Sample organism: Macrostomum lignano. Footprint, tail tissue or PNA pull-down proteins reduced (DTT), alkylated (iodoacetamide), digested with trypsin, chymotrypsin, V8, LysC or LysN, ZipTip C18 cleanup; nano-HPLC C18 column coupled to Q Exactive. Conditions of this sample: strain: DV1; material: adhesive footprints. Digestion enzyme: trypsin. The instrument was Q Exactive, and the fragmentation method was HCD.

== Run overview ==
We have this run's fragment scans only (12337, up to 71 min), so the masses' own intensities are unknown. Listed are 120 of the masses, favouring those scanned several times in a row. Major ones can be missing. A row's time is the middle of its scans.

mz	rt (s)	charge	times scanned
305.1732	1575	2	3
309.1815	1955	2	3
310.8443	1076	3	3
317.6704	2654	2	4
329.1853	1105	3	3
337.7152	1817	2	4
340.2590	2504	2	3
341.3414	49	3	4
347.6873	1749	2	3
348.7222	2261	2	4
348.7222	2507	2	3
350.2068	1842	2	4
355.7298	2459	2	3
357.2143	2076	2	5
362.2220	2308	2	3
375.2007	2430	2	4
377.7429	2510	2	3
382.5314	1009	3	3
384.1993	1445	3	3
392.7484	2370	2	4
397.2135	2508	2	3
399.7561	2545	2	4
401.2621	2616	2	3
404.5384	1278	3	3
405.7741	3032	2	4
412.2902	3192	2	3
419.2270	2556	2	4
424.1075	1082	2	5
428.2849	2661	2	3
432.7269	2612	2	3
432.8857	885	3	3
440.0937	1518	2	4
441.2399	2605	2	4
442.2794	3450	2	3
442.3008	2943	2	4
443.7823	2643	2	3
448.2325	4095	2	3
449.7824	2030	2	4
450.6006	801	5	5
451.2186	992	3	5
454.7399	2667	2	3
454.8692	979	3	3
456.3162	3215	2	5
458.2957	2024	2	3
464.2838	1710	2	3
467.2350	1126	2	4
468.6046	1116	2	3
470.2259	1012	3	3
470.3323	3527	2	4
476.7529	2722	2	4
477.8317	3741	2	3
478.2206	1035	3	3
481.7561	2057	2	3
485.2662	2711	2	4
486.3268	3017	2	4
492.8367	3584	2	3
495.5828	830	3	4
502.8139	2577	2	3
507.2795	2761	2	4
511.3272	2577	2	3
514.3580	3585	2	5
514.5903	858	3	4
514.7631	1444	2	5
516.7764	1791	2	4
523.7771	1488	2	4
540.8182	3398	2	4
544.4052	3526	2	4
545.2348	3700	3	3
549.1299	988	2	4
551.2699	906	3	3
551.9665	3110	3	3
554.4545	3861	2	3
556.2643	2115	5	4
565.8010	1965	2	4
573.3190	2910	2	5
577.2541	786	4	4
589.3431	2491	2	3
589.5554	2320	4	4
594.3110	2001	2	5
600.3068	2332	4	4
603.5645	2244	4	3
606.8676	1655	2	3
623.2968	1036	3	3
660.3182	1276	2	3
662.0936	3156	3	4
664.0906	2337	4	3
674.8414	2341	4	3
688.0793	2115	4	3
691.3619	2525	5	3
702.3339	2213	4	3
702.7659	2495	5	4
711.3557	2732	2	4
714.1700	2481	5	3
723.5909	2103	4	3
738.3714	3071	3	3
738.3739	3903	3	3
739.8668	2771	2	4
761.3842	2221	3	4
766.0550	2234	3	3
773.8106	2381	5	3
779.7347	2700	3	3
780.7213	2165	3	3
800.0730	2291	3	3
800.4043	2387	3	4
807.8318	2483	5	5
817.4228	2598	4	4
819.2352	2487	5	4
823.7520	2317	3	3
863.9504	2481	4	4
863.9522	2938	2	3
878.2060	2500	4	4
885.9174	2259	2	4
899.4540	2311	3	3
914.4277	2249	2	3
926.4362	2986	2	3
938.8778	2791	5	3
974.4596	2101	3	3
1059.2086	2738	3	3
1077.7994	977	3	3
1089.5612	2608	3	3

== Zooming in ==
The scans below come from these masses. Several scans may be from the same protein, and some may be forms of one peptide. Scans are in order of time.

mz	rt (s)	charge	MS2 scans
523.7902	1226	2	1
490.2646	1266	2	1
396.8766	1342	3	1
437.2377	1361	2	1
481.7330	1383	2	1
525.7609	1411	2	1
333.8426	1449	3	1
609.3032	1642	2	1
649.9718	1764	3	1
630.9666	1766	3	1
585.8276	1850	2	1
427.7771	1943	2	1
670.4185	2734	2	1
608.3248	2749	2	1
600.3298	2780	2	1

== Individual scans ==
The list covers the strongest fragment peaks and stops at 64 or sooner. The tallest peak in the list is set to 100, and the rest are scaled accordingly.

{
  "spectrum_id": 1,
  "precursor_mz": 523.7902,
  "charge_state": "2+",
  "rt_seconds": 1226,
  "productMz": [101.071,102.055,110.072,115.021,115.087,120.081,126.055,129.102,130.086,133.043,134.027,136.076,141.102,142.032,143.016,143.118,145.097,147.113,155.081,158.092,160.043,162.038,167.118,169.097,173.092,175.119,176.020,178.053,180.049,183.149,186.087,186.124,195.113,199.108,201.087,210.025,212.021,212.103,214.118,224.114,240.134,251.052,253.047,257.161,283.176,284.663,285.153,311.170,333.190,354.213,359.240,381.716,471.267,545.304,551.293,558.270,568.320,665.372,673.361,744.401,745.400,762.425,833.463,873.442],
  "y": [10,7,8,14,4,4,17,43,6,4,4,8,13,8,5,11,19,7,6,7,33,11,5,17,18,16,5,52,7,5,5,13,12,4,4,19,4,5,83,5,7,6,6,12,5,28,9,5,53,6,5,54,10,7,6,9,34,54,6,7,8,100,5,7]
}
Labelled peaks:
m/z 175.119: y1 +R
m/z 471.267: y4 +PQA
m/z 568.320: y5 +P
m/z 284.663: y5²⁺
m/z 665.372: y6 +P
m/z 333.190: y6²⁺
m/z 762.425: y7 +P
m/z 381.716: y7²⁺
m/z 833.463: y8 +A
m/z 214.118: b3 +GGV
m/z 285.153: b4 +A
m/z 673.361: b8
m/z 158.092: y1-NH3
m/z 551.293: y5-NH3
m/z 745.400: y7-NH3
m/z 186.124: a3
m/z 257.161: a4
m/z 141.102: int AP-CO
m/z 167.118: int PP-CO
m/z 169.097: int AP
m/z 195.113: int PP
m/z 101.071: imm. Q
ID: GGVAPPPPQAR
ID confidence: firm, 99%
Protein: Uncharacterized protein (BOX15_Mlig028343g3, A0A267F072)

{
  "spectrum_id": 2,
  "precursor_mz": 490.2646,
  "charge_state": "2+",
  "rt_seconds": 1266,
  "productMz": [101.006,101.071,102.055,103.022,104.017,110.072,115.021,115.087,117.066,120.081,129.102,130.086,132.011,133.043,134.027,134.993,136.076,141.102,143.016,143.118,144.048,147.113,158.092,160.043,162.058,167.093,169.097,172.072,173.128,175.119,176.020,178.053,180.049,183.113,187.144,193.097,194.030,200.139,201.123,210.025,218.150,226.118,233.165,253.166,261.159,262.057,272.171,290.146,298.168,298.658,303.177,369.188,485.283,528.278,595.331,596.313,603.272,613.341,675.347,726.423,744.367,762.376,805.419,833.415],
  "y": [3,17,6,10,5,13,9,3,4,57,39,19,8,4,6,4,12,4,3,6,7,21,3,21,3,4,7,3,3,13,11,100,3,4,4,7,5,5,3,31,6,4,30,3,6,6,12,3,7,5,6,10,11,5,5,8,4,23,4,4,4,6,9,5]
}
Labelled peaks:
m/z 147.113: y1 +K
m/z 218.150: y2 +A
m/z 528.278: b4
m/z 675.347: b5 +F
m/z 762.376: b6 +S
m/z 833.415: b7 +A
m/z 129.102: y1-H2O
m/z 130.086: y1-NH3
m/z 200.139: y2-H2O
m/z 201.123: y2-NH3
m/z 253.166: b2-NH3
m/z 744.367: b6-H2O
m/z 805.419: a7
m/z 102.055: imm. E
m/z 120.081: imm. F
ID: LREEFSAK
ID confidence: good, 95%
Protein: Uncharacterized protein (BOX15_Mlig028343g3, A0A267F072)

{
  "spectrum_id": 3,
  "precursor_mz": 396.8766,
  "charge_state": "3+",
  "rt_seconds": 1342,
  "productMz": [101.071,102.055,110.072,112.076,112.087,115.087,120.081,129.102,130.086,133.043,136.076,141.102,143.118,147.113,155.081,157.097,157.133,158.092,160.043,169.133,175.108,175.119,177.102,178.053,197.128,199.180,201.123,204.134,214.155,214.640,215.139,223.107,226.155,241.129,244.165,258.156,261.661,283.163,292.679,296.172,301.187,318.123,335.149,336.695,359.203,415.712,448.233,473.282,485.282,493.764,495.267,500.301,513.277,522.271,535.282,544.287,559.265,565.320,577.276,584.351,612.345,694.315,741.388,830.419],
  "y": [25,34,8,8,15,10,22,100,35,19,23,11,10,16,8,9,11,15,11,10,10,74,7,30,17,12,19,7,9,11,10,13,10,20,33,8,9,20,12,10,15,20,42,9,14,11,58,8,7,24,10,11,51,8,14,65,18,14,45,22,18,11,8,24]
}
Labelled peaks:
m/z 175.119: y1 +R
m/z 335.149: y2 +C(+57.02)
m/z 448.233: y3 +L
m/z 577.276: y4 +E
m/z 830.419: y7 +PGV
m/z 415.712: y7²⁺
m/z 493.764: y8²⁺ +R
m/z 544.287: y9²⁺ +T
m/z 359.203: b3 +TTR
m/z 513.277: b5 +PG
m/z 612.345: b6 +V
m/z 741.388: b7 +E
m/z 158.092: y1-NH3
m/z 318.123: y2-NH3
m/z 559.265: y4-H2O
m/z 535.282: y9-H2O²⁺
m/z 495.267: b5-H2O
m/z 175.108: a2
m/z 485.282: a5
m/z 584.351: a6
m/z 129.102: int GV-CO
m/z 155.081: int PG
m/z 157.097: int GV
m/z 258.156: int TR
m/z 102.055: imm. E
m/z 112.087: imm. R-NH3
m/z 133.043: imm. C(cam)
ID: TTRPGVELC(+57.02)R
ID confidence: firm, 99%
Protein: Tektin (BOX15_Mlig027076g1, A0A267F8D0)

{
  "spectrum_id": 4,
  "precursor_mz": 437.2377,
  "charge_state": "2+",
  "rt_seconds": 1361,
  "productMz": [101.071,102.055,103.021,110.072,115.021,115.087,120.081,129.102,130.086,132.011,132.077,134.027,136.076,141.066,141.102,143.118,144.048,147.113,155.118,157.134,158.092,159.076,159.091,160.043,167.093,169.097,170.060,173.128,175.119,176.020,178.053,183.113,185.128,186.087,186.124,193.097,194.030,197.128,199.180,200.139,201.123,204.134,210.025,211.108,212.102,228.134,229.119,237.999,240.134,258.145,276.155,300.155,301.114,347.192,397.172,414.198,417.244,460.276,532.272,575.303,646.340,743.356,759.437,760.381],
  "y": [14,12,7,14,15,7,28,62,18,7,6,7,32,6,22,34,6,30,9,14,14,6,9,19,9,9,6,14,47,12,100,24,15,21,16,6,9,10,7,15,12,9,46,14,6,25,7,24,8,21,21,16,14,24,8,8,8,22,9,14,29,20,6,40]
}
Labelled peaks:
m/z 147.113: y1 +K
m/z 276.155: y2 +E
m/z 347.192: y3 +A
m/z 460.276: y4 +L
m/z 575.303: y5 +D
m/z 646.340: y6 +A
m/z 760.381: y7 +N
m/z 228.134: b2 +IN
m/z 414.198: b4 +AD
m/z 129.102: y1-H2O
m/z 130.086: y1-NH3
m/z 258.145: y2-H2O
m/z 743.356: y7-NH3
m/z 211.108: b2-NH3
m/z 397.172: b4-NH3
m/z 200.139: a2
m/z 300.155: int ADL
m/z 301.114: int NAD
m/z 102.055: imm. E
ID: INADLAEK
ID confidence: firm, 99%
Protein: Tektin (BOX15_Mlig027076g1, A0A267F8D0)

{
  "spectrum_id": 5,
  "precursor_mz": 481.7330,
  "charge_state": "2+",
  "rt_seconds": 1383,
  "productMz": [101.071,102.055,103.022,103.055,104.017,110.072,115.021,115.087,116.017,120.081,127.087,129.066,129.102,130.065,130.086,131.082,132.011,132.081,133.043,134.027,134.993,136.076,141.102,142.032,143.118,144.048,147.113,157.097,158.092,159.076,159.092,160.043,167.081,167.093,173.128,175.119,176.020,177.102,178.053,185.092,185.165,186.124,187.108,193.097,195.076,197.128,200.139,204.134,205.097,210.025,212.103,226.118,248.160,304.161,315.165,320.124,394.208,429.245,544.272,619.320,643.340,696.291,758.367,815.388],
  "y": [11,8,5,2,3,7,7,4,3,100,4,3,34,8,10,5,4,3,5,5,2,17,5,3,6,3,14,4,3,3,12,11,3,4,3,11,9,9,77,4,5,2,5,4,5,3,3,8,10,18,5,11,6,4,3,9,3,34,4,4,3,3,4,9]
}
Labelled peaks:
m/z 147.113: y1 +K
m/z 204.134: y2 +G
m/z 429.245: y4 +PQ
m/z 544.272: y5 +D
m/z 643.340: y6 +V
m/z 758.367: y7 +D
m/z 815.388: y8 +G
m/z 205.097: b2 +FG
m/z 320.124: b3 +D
m/z 129.102: y1-H2O
m/z 130.086: y1-NH3
m/z 186.124: y2-H2O
m/z 187.108: y2-NH3
m/z 315.165: y3-NH3
m/z 177.102: a2
m/z 101.071: imm. Q
m/z 120.081: imm. F
ID: FGDVDPQGK
ID confidence: firm, 99%
Protein: a variant or close relative of Arginine kinase (A0A1I8I065)

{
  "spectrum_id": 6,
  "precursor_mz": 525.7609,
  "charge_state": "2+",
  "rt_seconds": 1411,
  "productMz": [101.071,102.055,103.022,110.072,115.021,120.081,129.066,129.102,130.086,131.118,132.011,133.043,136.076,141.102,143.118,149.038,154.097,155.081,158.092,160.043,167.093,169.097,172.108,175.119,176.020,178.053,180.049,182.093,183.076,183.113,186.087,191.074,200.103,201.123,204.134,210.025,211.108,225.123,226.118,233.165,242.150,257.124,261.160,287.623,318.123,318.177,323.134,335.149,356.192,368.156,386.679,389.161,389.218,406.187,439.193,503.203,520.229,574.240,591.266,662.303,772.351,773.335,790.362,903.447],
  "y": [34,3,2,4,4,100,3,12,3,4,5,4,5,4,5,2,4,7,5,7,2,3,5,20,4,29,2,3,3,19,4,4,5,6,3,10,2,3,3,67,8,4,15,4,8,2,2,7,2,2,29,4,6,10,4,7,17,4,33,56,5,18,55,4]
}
Labelled peaks:
m/z 175.119: y1 +R
m/z 335.149: y2 +C(+57.02)
m/z 406.187: y3 +A
m/z 520.229: y4 +N
m/z 591.266: y5 +A
m/z 662.303: y6 +A
m/z 790.362: y7 +Q
m/z 903.447: y8 +L
m/z 261.160: b2 +FL
m/z 389.218: b3 +Q
m/z 158.092: y1-NH3
m/z 318.123: y2-NH3
m/z 389.161: y3-NH3
m/z 503.203: y4-NH3
m/z 574.240: y5-NH3
m/z 287.623: y5-NH3²⁺
m/z 773.335: y7-NH3
m/z 233.165: a2
m/z 172.108: int QA-CO
m/z 186.087: int AN
m/z 200.103: int QA
m/z 242.150: int LQ
m/z 257.124: int AAN
m/z 101.071: imm. Q
m/z 120.081: imm. F
m/z 133.043: imm. C(cam)
ID: FLQAANAC(+57.02)R
ID confidence: firm, 99%
Protein: a variant or close relative of Arginine kinase (A0A1I8I065)

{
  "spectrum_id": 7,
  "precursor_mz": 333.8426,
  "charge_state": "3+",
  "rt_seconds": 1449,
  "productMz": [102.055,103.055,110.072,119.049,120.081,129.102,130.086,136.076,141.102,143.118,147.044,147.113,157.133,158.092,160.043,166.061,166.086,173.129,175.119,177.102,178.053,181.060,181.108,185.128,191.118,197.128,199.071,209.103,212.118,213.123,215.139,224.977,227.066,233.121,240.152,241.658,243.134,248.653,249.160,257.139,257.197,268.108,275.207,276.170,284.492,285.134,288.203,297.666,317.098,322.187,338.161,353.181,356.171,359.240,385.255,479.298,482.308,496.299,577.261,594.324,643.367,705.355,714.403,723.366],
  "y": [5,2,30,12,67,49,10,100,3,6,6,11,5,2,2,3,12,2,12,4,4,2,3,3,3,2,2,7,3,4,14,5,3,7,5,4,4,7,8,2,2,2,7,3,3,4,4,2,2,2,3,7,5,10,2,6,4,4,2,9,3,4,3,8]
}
Labelled peaks:
m/z 147.113: y1 +K
m/z 275.207: y2 +K
m/z 479.298: y4 +GF
m/z 240.152: y4²⁺
m/z 594.324: y5 +D
m/z 297.666: y5²⁺
m/z 723.366: y6 +E
m/z 129.102: y1-H2O
m/z 130.086: y1-NH3
m/z 257.197: y2-H2O
m/z 705.355: y6-H2O
m/z 353.181: y6-H2O²⁺
m/z 249.160: a2
m/z 215.139: int LE-CO
m/z 243.134: int LE
m/z 276.170: int FK
m/z 102.055: imm. E
m/z 120.081: imm. F
m/z 136.076: imm. Y
ID: YLEDGFKK
ID confidence: firm, 99%
Protein: a variant or close relative of Arginine kinase (A0A1I8I065)

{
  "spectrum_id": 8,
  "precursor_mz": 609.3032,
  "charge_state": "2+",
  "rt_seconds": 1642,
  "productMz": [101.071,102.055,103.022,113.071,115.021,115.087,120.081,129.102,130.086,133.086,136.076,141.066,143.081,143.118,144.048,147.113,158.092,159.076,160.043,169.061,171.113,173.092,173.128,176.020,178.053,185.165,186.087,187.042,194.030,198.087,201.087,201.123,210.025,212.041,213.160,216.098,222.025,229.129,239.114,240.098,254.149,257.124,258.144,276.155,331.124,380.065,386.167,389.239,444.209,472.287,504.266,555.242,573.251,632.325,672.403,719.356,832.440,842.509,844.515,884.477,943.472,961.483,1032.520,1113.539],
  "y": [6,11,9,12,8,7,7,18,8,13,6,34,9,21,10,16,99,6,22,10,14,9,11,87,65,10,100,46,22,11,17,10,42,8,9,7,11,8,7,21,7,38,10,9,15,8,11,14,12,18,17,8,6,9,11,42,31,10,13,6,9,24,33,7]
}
Labelled peaks:
m/z 147.113: y1 +K
m/z 276.155: y2 +E
m/z 389.239: y3 +L
m/z 504.266: y4 +D
m/z 632.325: y5 +Q
m/z 719.356: y6 +S
m/z 832.440: y7 +L
m/z 961.483: y8 +E
m/z 1032.520: y9 +A
m/z 186.087: b2 +NA
m/z 257.124: b3 +A
m/z 386.167: b4 +E
m/z 129.102: y1-H2O
m/z 130.086: y1-NH3
m/z 258.144: y2-H2O
m/z 943.472: y8-H2O
m/z 169.061: b2-NH3
m/z 239.114: b3-H2O
m/z 240.098: b3-NH3
m/z 158.092: a2
m/z 229.129: a3
m/z 115.087: int AA-CO
m/z 143.081: int AA
m/z 173.092: int AE-CO
m/z 173.128: int LS-CO
m/z 198.087: int SQ-H2O
m/z 201.087: int AE
m/z 201.123: int LS
m/z 216.098: int SQ
m/z 331.124: int SQD
m/z 444.209: int LSQD
m/z 101.071: imm. Q
m/z 102.055: imm. E
ID: NAAELSQDLEK
ID confidence: firm, 99%
Protein: Uncharacterized protein (BOX15_Mlig030015g3, A0A267DLD3)

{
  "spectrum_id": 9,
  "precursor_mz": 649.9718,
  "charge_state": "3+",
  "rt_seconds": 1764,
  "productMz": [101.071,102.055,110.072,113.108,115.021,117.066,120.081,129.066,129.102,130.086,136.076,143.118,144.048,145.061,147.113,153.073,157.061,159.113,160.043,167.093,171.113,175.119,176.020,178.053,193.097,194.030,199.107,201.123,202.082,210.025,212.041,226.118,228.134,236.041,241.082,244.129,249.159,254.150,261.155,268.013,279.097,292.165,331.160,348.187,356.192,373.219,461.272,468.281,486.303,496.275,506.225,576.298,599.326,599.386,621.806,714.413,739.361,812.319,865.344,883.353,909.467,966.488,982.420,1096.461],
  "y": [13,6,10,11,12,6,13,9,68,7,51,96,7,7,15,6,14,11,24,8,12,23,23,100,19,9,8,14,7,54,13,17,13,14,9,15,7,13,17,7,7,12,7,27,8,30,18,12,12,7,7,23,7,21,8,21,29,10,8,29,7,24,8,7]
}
Labelled peaks:
m/z 147.113: y1 +K
m/z 261.155: y2 +N
m/z 348.187: y3 +S
m/z 461.272: y4 +I
m/z 576.298: y5 +D
m/z 739.361: y6 +Y
m/z 909.467: y8 +GL
m/z 966.488: y9 +G
m/z 202.082: b2 +(+57.02)-GS
m/z 812.319: b8
m/z 883.353: b9 +A
m/z 982.420: b10 +V
m/z 1096.461: b12 +GG
m/z 129.102: y1-H2O
m/z 130.086: y1-NH3
m/z 244.129: y2-NH3
m/z 331.160: y3-NH3
m/z 865.344: b9-H2O
m/z 228.134: int AVG
m/z 102.055: imm. E
m/z 110.072: imm. H
m/z 136.076: imm. Y
ID: (+57.02)-GSAGEHSEAVGGLYDISNK
ID confidence: tentative, 45%
Other contenders: GSAGEH(+57.02)SEAVGGLYDISNK (speculative, 20%)
Too few site-determining ions to place the modification firmly.
Protein: Arginine kinase (A0A1I8I065), if the peptide is right

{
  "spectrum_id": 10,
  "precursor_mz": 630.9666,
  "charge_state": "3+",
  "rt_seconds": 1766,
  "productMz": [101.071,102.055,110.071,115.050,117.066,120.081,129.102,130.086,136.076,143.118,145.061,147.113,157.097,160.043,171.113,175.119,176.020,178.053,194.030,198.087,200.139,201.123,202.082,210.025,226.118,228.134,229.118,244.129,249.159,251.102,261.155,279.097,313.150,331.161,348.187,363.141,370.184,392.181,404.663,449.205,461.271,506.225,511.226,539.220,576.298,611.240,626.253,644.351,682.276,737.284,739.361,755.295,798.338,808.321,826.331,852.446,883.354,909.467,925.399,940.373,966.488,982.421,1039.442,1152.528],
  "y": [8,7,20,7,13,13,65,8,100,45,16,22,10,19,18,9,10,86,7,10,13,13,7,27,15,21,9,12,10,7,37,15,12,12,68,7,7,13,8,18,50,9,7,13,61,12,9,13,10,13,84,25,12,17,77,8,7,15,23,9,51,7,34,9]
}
Labelled peaks:
m/z 147.113: y1 +K
m/z 261.155: y2 +N
m/z 348.187: y3 +S
m/z 461.271: y4 +I
m/z 576.298: y5 +D
m/z 739.361: y6 +Y
m/z 370.184: y6²⁺
m/z 852.446: y7 +L
m/z 909.467: y8 +G
m/z 966.488: y9 +G
m/z 145.061: b2 +GS
m/z 539.220: b6
m/z 626.253: b7 +S
m/z 755.295: b8 +E
m/z 826.331: b9 +A
m/z 925.399: b10 +V
m/z 982.421: b11 +G
m/z 1039.442: b12 +G
m/z 1152.528: b13 +L
m/z 129.102: y1-H2O
m/z 130.086: y1-NH3
m/z 244.129: y2-NH3
m/z 331.161: y3-NH3
m/z 198.087: b3-H2O
m/z 737.284: b8-H2O
m/z 808.321: b9-H2O
m/z 404.663: b9-H2O²⁺
m/z 117.066: a2
m/z 511.226: a6
m/z 798.338: a9
m/z 115.050: int GG
m/z 143.118: int AV-CO
m/z 157.097: int VG
m/z 171.113: int AV
m/z 201.123: int IS
m/z 202.082: int SN
m/z 228.134: int AVG
m/z 229.118: int DI
m/z 251.102: int YD-CO
m/z 279.097: int YD
m/z 392.181: int LYD
m/z 449.205: int GLYD
m/z 102.055: imm. E
m/z 110.071: imm. H
m/z 136.076: imm. Y
ID: GSAGEHSEAVGGLYDISNK
ID confidence: firm, 99%
Protein: Arginine kinase (A0A1I8I065)

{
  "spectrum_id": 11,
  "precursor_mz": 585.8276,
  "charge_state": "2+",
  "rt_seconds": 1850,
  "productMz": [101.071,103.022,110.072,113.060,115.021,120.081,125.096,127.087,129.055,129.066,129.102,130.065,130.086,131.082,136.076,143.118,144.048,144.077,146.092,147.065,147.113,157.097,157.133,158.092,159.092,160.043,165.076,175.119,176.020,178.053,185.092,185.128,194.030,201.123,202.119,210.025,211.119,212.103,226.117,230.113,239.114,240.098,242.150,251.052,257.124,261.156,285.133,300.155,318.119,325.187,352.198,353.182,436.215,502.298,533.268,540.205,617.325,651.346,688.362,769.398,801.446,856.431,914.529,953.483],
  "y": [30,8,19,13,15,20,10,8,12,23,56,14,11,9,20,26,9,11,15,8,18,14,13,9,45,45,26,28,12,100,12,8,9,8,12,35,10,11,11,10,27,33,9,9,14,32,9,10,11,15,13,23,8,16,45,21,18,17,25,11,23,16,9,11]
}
Labelled peaks:
m/z 147.113: y1 +K
m/z 261.156: y2 +N
m/z 502.298: y4 +LQ
m/z 617.325: y5 +D
m/z 688.362: y6 +A
m/z 801.446: y7 +L
m/z 914.529: y8 +I
m/z 257.124: b2 +QQ
m/z 129.102: y1-H2O
m/z 130.086: y1-NH3
m/z 239.114: b2-H2O
m/z 240.098: b2-NH3
m/z 352.198: b3-H2O
m/z 353.182: b3-NH3
m/z 651.346: b6-H2O
m/z 101.071: a1
m/z 300.155: int LAD
ID: QQILADLQNK
ID confidence: firm, 99%
Protein: Tektin (BOX15_Mlig027076g1, A0A267F8D0)

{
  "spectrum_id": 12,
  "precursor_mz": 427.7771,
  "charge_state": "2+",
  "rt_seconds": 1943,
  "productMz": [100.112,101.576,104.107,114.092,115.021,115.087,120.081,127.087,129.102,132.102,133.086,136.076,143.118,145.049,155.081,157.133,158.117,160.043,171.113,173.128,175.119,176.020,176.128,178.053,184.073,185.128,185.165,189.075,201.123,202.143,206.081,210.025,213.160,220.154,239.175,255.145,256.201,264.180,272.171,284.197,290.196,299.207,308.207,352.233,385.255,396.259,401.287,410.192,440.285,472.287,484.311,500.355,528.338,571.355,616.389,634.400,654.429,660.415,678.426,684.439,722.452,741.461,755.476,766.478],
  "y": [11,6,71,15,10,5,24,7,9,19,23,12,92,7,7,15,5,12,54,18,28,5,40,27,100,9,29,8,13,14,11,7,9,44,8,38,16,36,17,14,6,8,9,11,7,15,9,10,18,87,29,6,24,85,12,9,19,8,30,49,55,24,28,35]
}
Labelled peaks:
m/z 175.119: y1 +R
m/z 401.287: y3 +LL
m/z 500.355: y4 +V
m/z 299.207: y5²⁺ +P
m/z 654.429: y6 +G
m/z 741.461: y7 +S
m/z 201.123: b2 +LS
m/z 173.128: a2
ID: LSGPVLLR
ID confidence: good, 90%
Protein: CUB domain-containing protein (BOX15_Mlig033186g1, A0A267GF93)

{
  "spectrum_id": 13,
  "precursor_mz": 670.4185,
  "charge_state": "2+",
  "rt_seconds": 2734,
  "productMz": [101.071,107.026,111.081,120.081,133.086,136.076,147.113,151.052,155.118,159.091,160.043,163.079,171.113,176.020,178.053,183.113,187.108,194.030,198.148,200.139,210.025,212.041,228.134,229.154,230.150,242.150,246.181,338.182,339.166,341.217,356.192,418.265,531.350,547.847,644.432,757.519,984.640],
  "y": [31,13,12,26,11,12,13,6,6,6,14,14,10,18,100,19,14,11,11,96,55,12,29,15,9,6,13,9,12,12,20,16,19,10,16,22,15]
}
Labelled peaks:
m/z 147.113: y1 +K
m/z 246.181: y2 +V
m/z 418.265: y4 +TA
m/z 531.350: y5 +L
m/z 644.432: y6 +I
m/z 757.519: y7 +L
m/z 984.640: y9 +NL
m/z 228.134: b2 +NL
m/z 356.192: b3 +Q
m/z 229.154: y2-NH3
m/z 547.847: y10-H2O²⁺
m/z 338.182: b3-H2O
m/z 339.166: b3-NH3
m/z 200.139: a2
m/z 171.113: int AV
m/z 242.150: int LQ
m/z 341.217: int NLL
m/z 101.071: imm. Q
ID: NLQNLLILTAVK
ID confidence: firm, 99%
Protein: a variant or close relative of Clathrin heavy chain (BOX15_Mlig013708g1, A0A267GYG9)

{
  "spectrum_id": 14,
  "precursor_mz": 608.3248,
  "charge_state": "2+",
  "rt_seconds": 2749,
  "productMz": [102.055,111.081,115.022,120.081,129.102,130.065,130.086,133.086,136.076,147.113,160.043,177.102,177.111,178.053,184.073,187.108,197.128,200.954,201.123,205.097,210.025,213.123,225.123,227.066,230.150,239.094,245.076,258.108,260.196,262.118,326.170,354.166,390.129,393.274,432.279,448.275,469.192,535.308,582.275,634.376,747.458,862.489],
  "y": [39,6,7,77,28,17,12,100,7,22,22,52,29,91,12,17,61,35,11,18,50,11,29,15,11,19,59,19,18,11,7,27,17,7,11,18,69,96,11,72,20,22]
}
Labelled peaks:
m/z 147.113: y1 +K
m/z 260.196: y2 +L
m/z 448.275: y4 +ST
m/z 535.308: y5 +S
m/z 634.376: y6 +V
m/z 747.458: y7 +L
m/z 862.489: y8 +D
m/z 225.123: b2 +(-17.03)-QL
m/z 354.166: b3 +E
m/z 469.192: b4 +D
m/z 582.275: b5 +L
m/z 129.102: y1-H2O
m/z 130.086: y1-NH3
m/z 197.128: a2
m/z 326.170: a3
m/z 102.055: imm. E
ID: (-17.03)-QLEDLVSSTLK
ID confidence: firm, 99%
Protein: a variant or close relative of Arginine kinase (A0A1I8I065)

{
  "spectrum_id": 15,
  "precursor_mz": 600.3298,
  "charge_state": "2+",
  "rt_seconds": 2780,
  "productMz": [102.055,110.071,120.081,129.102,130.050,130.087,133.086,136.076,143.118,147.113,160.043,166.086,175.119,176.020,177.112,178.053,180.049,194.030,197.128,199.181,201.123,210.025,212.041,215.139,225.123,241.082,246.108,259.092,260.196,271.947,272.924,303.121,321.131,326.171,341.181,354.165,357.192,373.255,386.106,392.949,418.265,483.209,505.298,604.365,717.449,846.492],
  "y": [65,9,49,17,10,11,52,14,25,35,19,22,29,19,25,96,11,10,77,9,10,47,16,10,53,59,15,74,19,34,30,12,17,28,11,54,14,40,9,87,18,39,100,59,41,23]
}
Labelled peaks:
m/z 147.113: y1 +K
m/z 260.196: y2 +L
m/z 418.265: y4 +GT
m/z 505.298: y5 +S
m/z 604.365: y6 +V
m/z 717.449: y7 +L
m/z 846.492: y8 +E
m/z 225.123: b2 +(-17.03)-QL
m/z 354.165: b3 +E
m/z 483.209: b4 +E
m/z 129.102: y1-H2O
m/z 130.087: y1-NH3
m/z 197.128: a2
m/z 326.171: a3
m/z 246.108: int SGT
m/z 102.055: imm. E
ID: (-17.03)-QLEELVSGTLK
ID confidence: firm, 99%
Protein: Arginine kinase (A0A1I8I065)

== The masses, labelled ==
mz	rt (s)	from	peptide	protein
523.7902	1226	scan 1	GGVAPPPPQAR	Uncharacterized protein (A0A267F072)
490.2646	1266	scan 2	LREEFSAK	Uncharacterized protein (A0A267F072)
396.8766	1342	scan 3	TTRPGVELC(+57.02)R	Tektin (A0A267F8D0)
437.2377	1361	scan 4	INADLAEK	Tektin (A0A267F8D0)
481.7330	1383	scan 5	FGDVDPQGK	a variant or close relative of Arginine kinase (A0A1I8I065)
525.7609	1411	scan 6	FLQAANAC(+57.02)R	a variant or close relative of Arginine kinase (A0A1I8I065)
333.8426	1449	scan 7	YLEDGFKK	a variant or close relative of Arginine kinase (A0A1I8I065)
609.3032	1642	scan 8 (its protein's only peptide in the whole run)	NAAELSQDLEK	Uncharacterized protein (A0A267DLD3) (rests on one peptide)
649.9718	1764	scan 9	(+57.02)-GSAGEHSEAVGGLYDISNK (only a guess)	Arginine kinase (A0A1I8I065), if the peptide is right
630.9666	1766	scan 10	GSAGEHSEAVGGLYDISNK	Arginine kinase (A0A1I8I065)
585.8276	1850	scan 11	QQILADLQNK	Tektin (A0A267F8D0)
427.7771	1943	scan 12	LSGPVLLR	CUB domain-containing protein (A0A267GF93)
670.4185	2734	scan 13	NLQNLLILTAVK	a variant or close relative of Clathrin heavy chain (A0A267GYG9)
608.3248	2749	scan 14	(-17.03)-QLEDLVSSTLK	a variant or close relative of Arginine kinase (A0A1I8I065)
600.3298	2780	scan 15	(-17.03)-QLEELVSGTLK	Arginine kinase (A0A1I8I065)

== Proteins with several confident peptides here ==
- Scans 1 and 2: 2 peptides of Uncharacterized protein (BOX15_Mlig028343g3, A0A267F072). These scans cover residues 61-68 and 271-281 of its 389 residues.
- Scans 3, 4 and 11: 3 peptides of Tektin (BOX15_Mlig027076g1, A0A267F8D0). These scans cover residues 175-184, 327-336 and 378-385 of its 428 residues.
- Scans 5, 6, 7, 10, 14 and 15: 6 peptides of Arginine kinase (A0A1I8I065) or of its close relatives. Scan 9 may belong here too.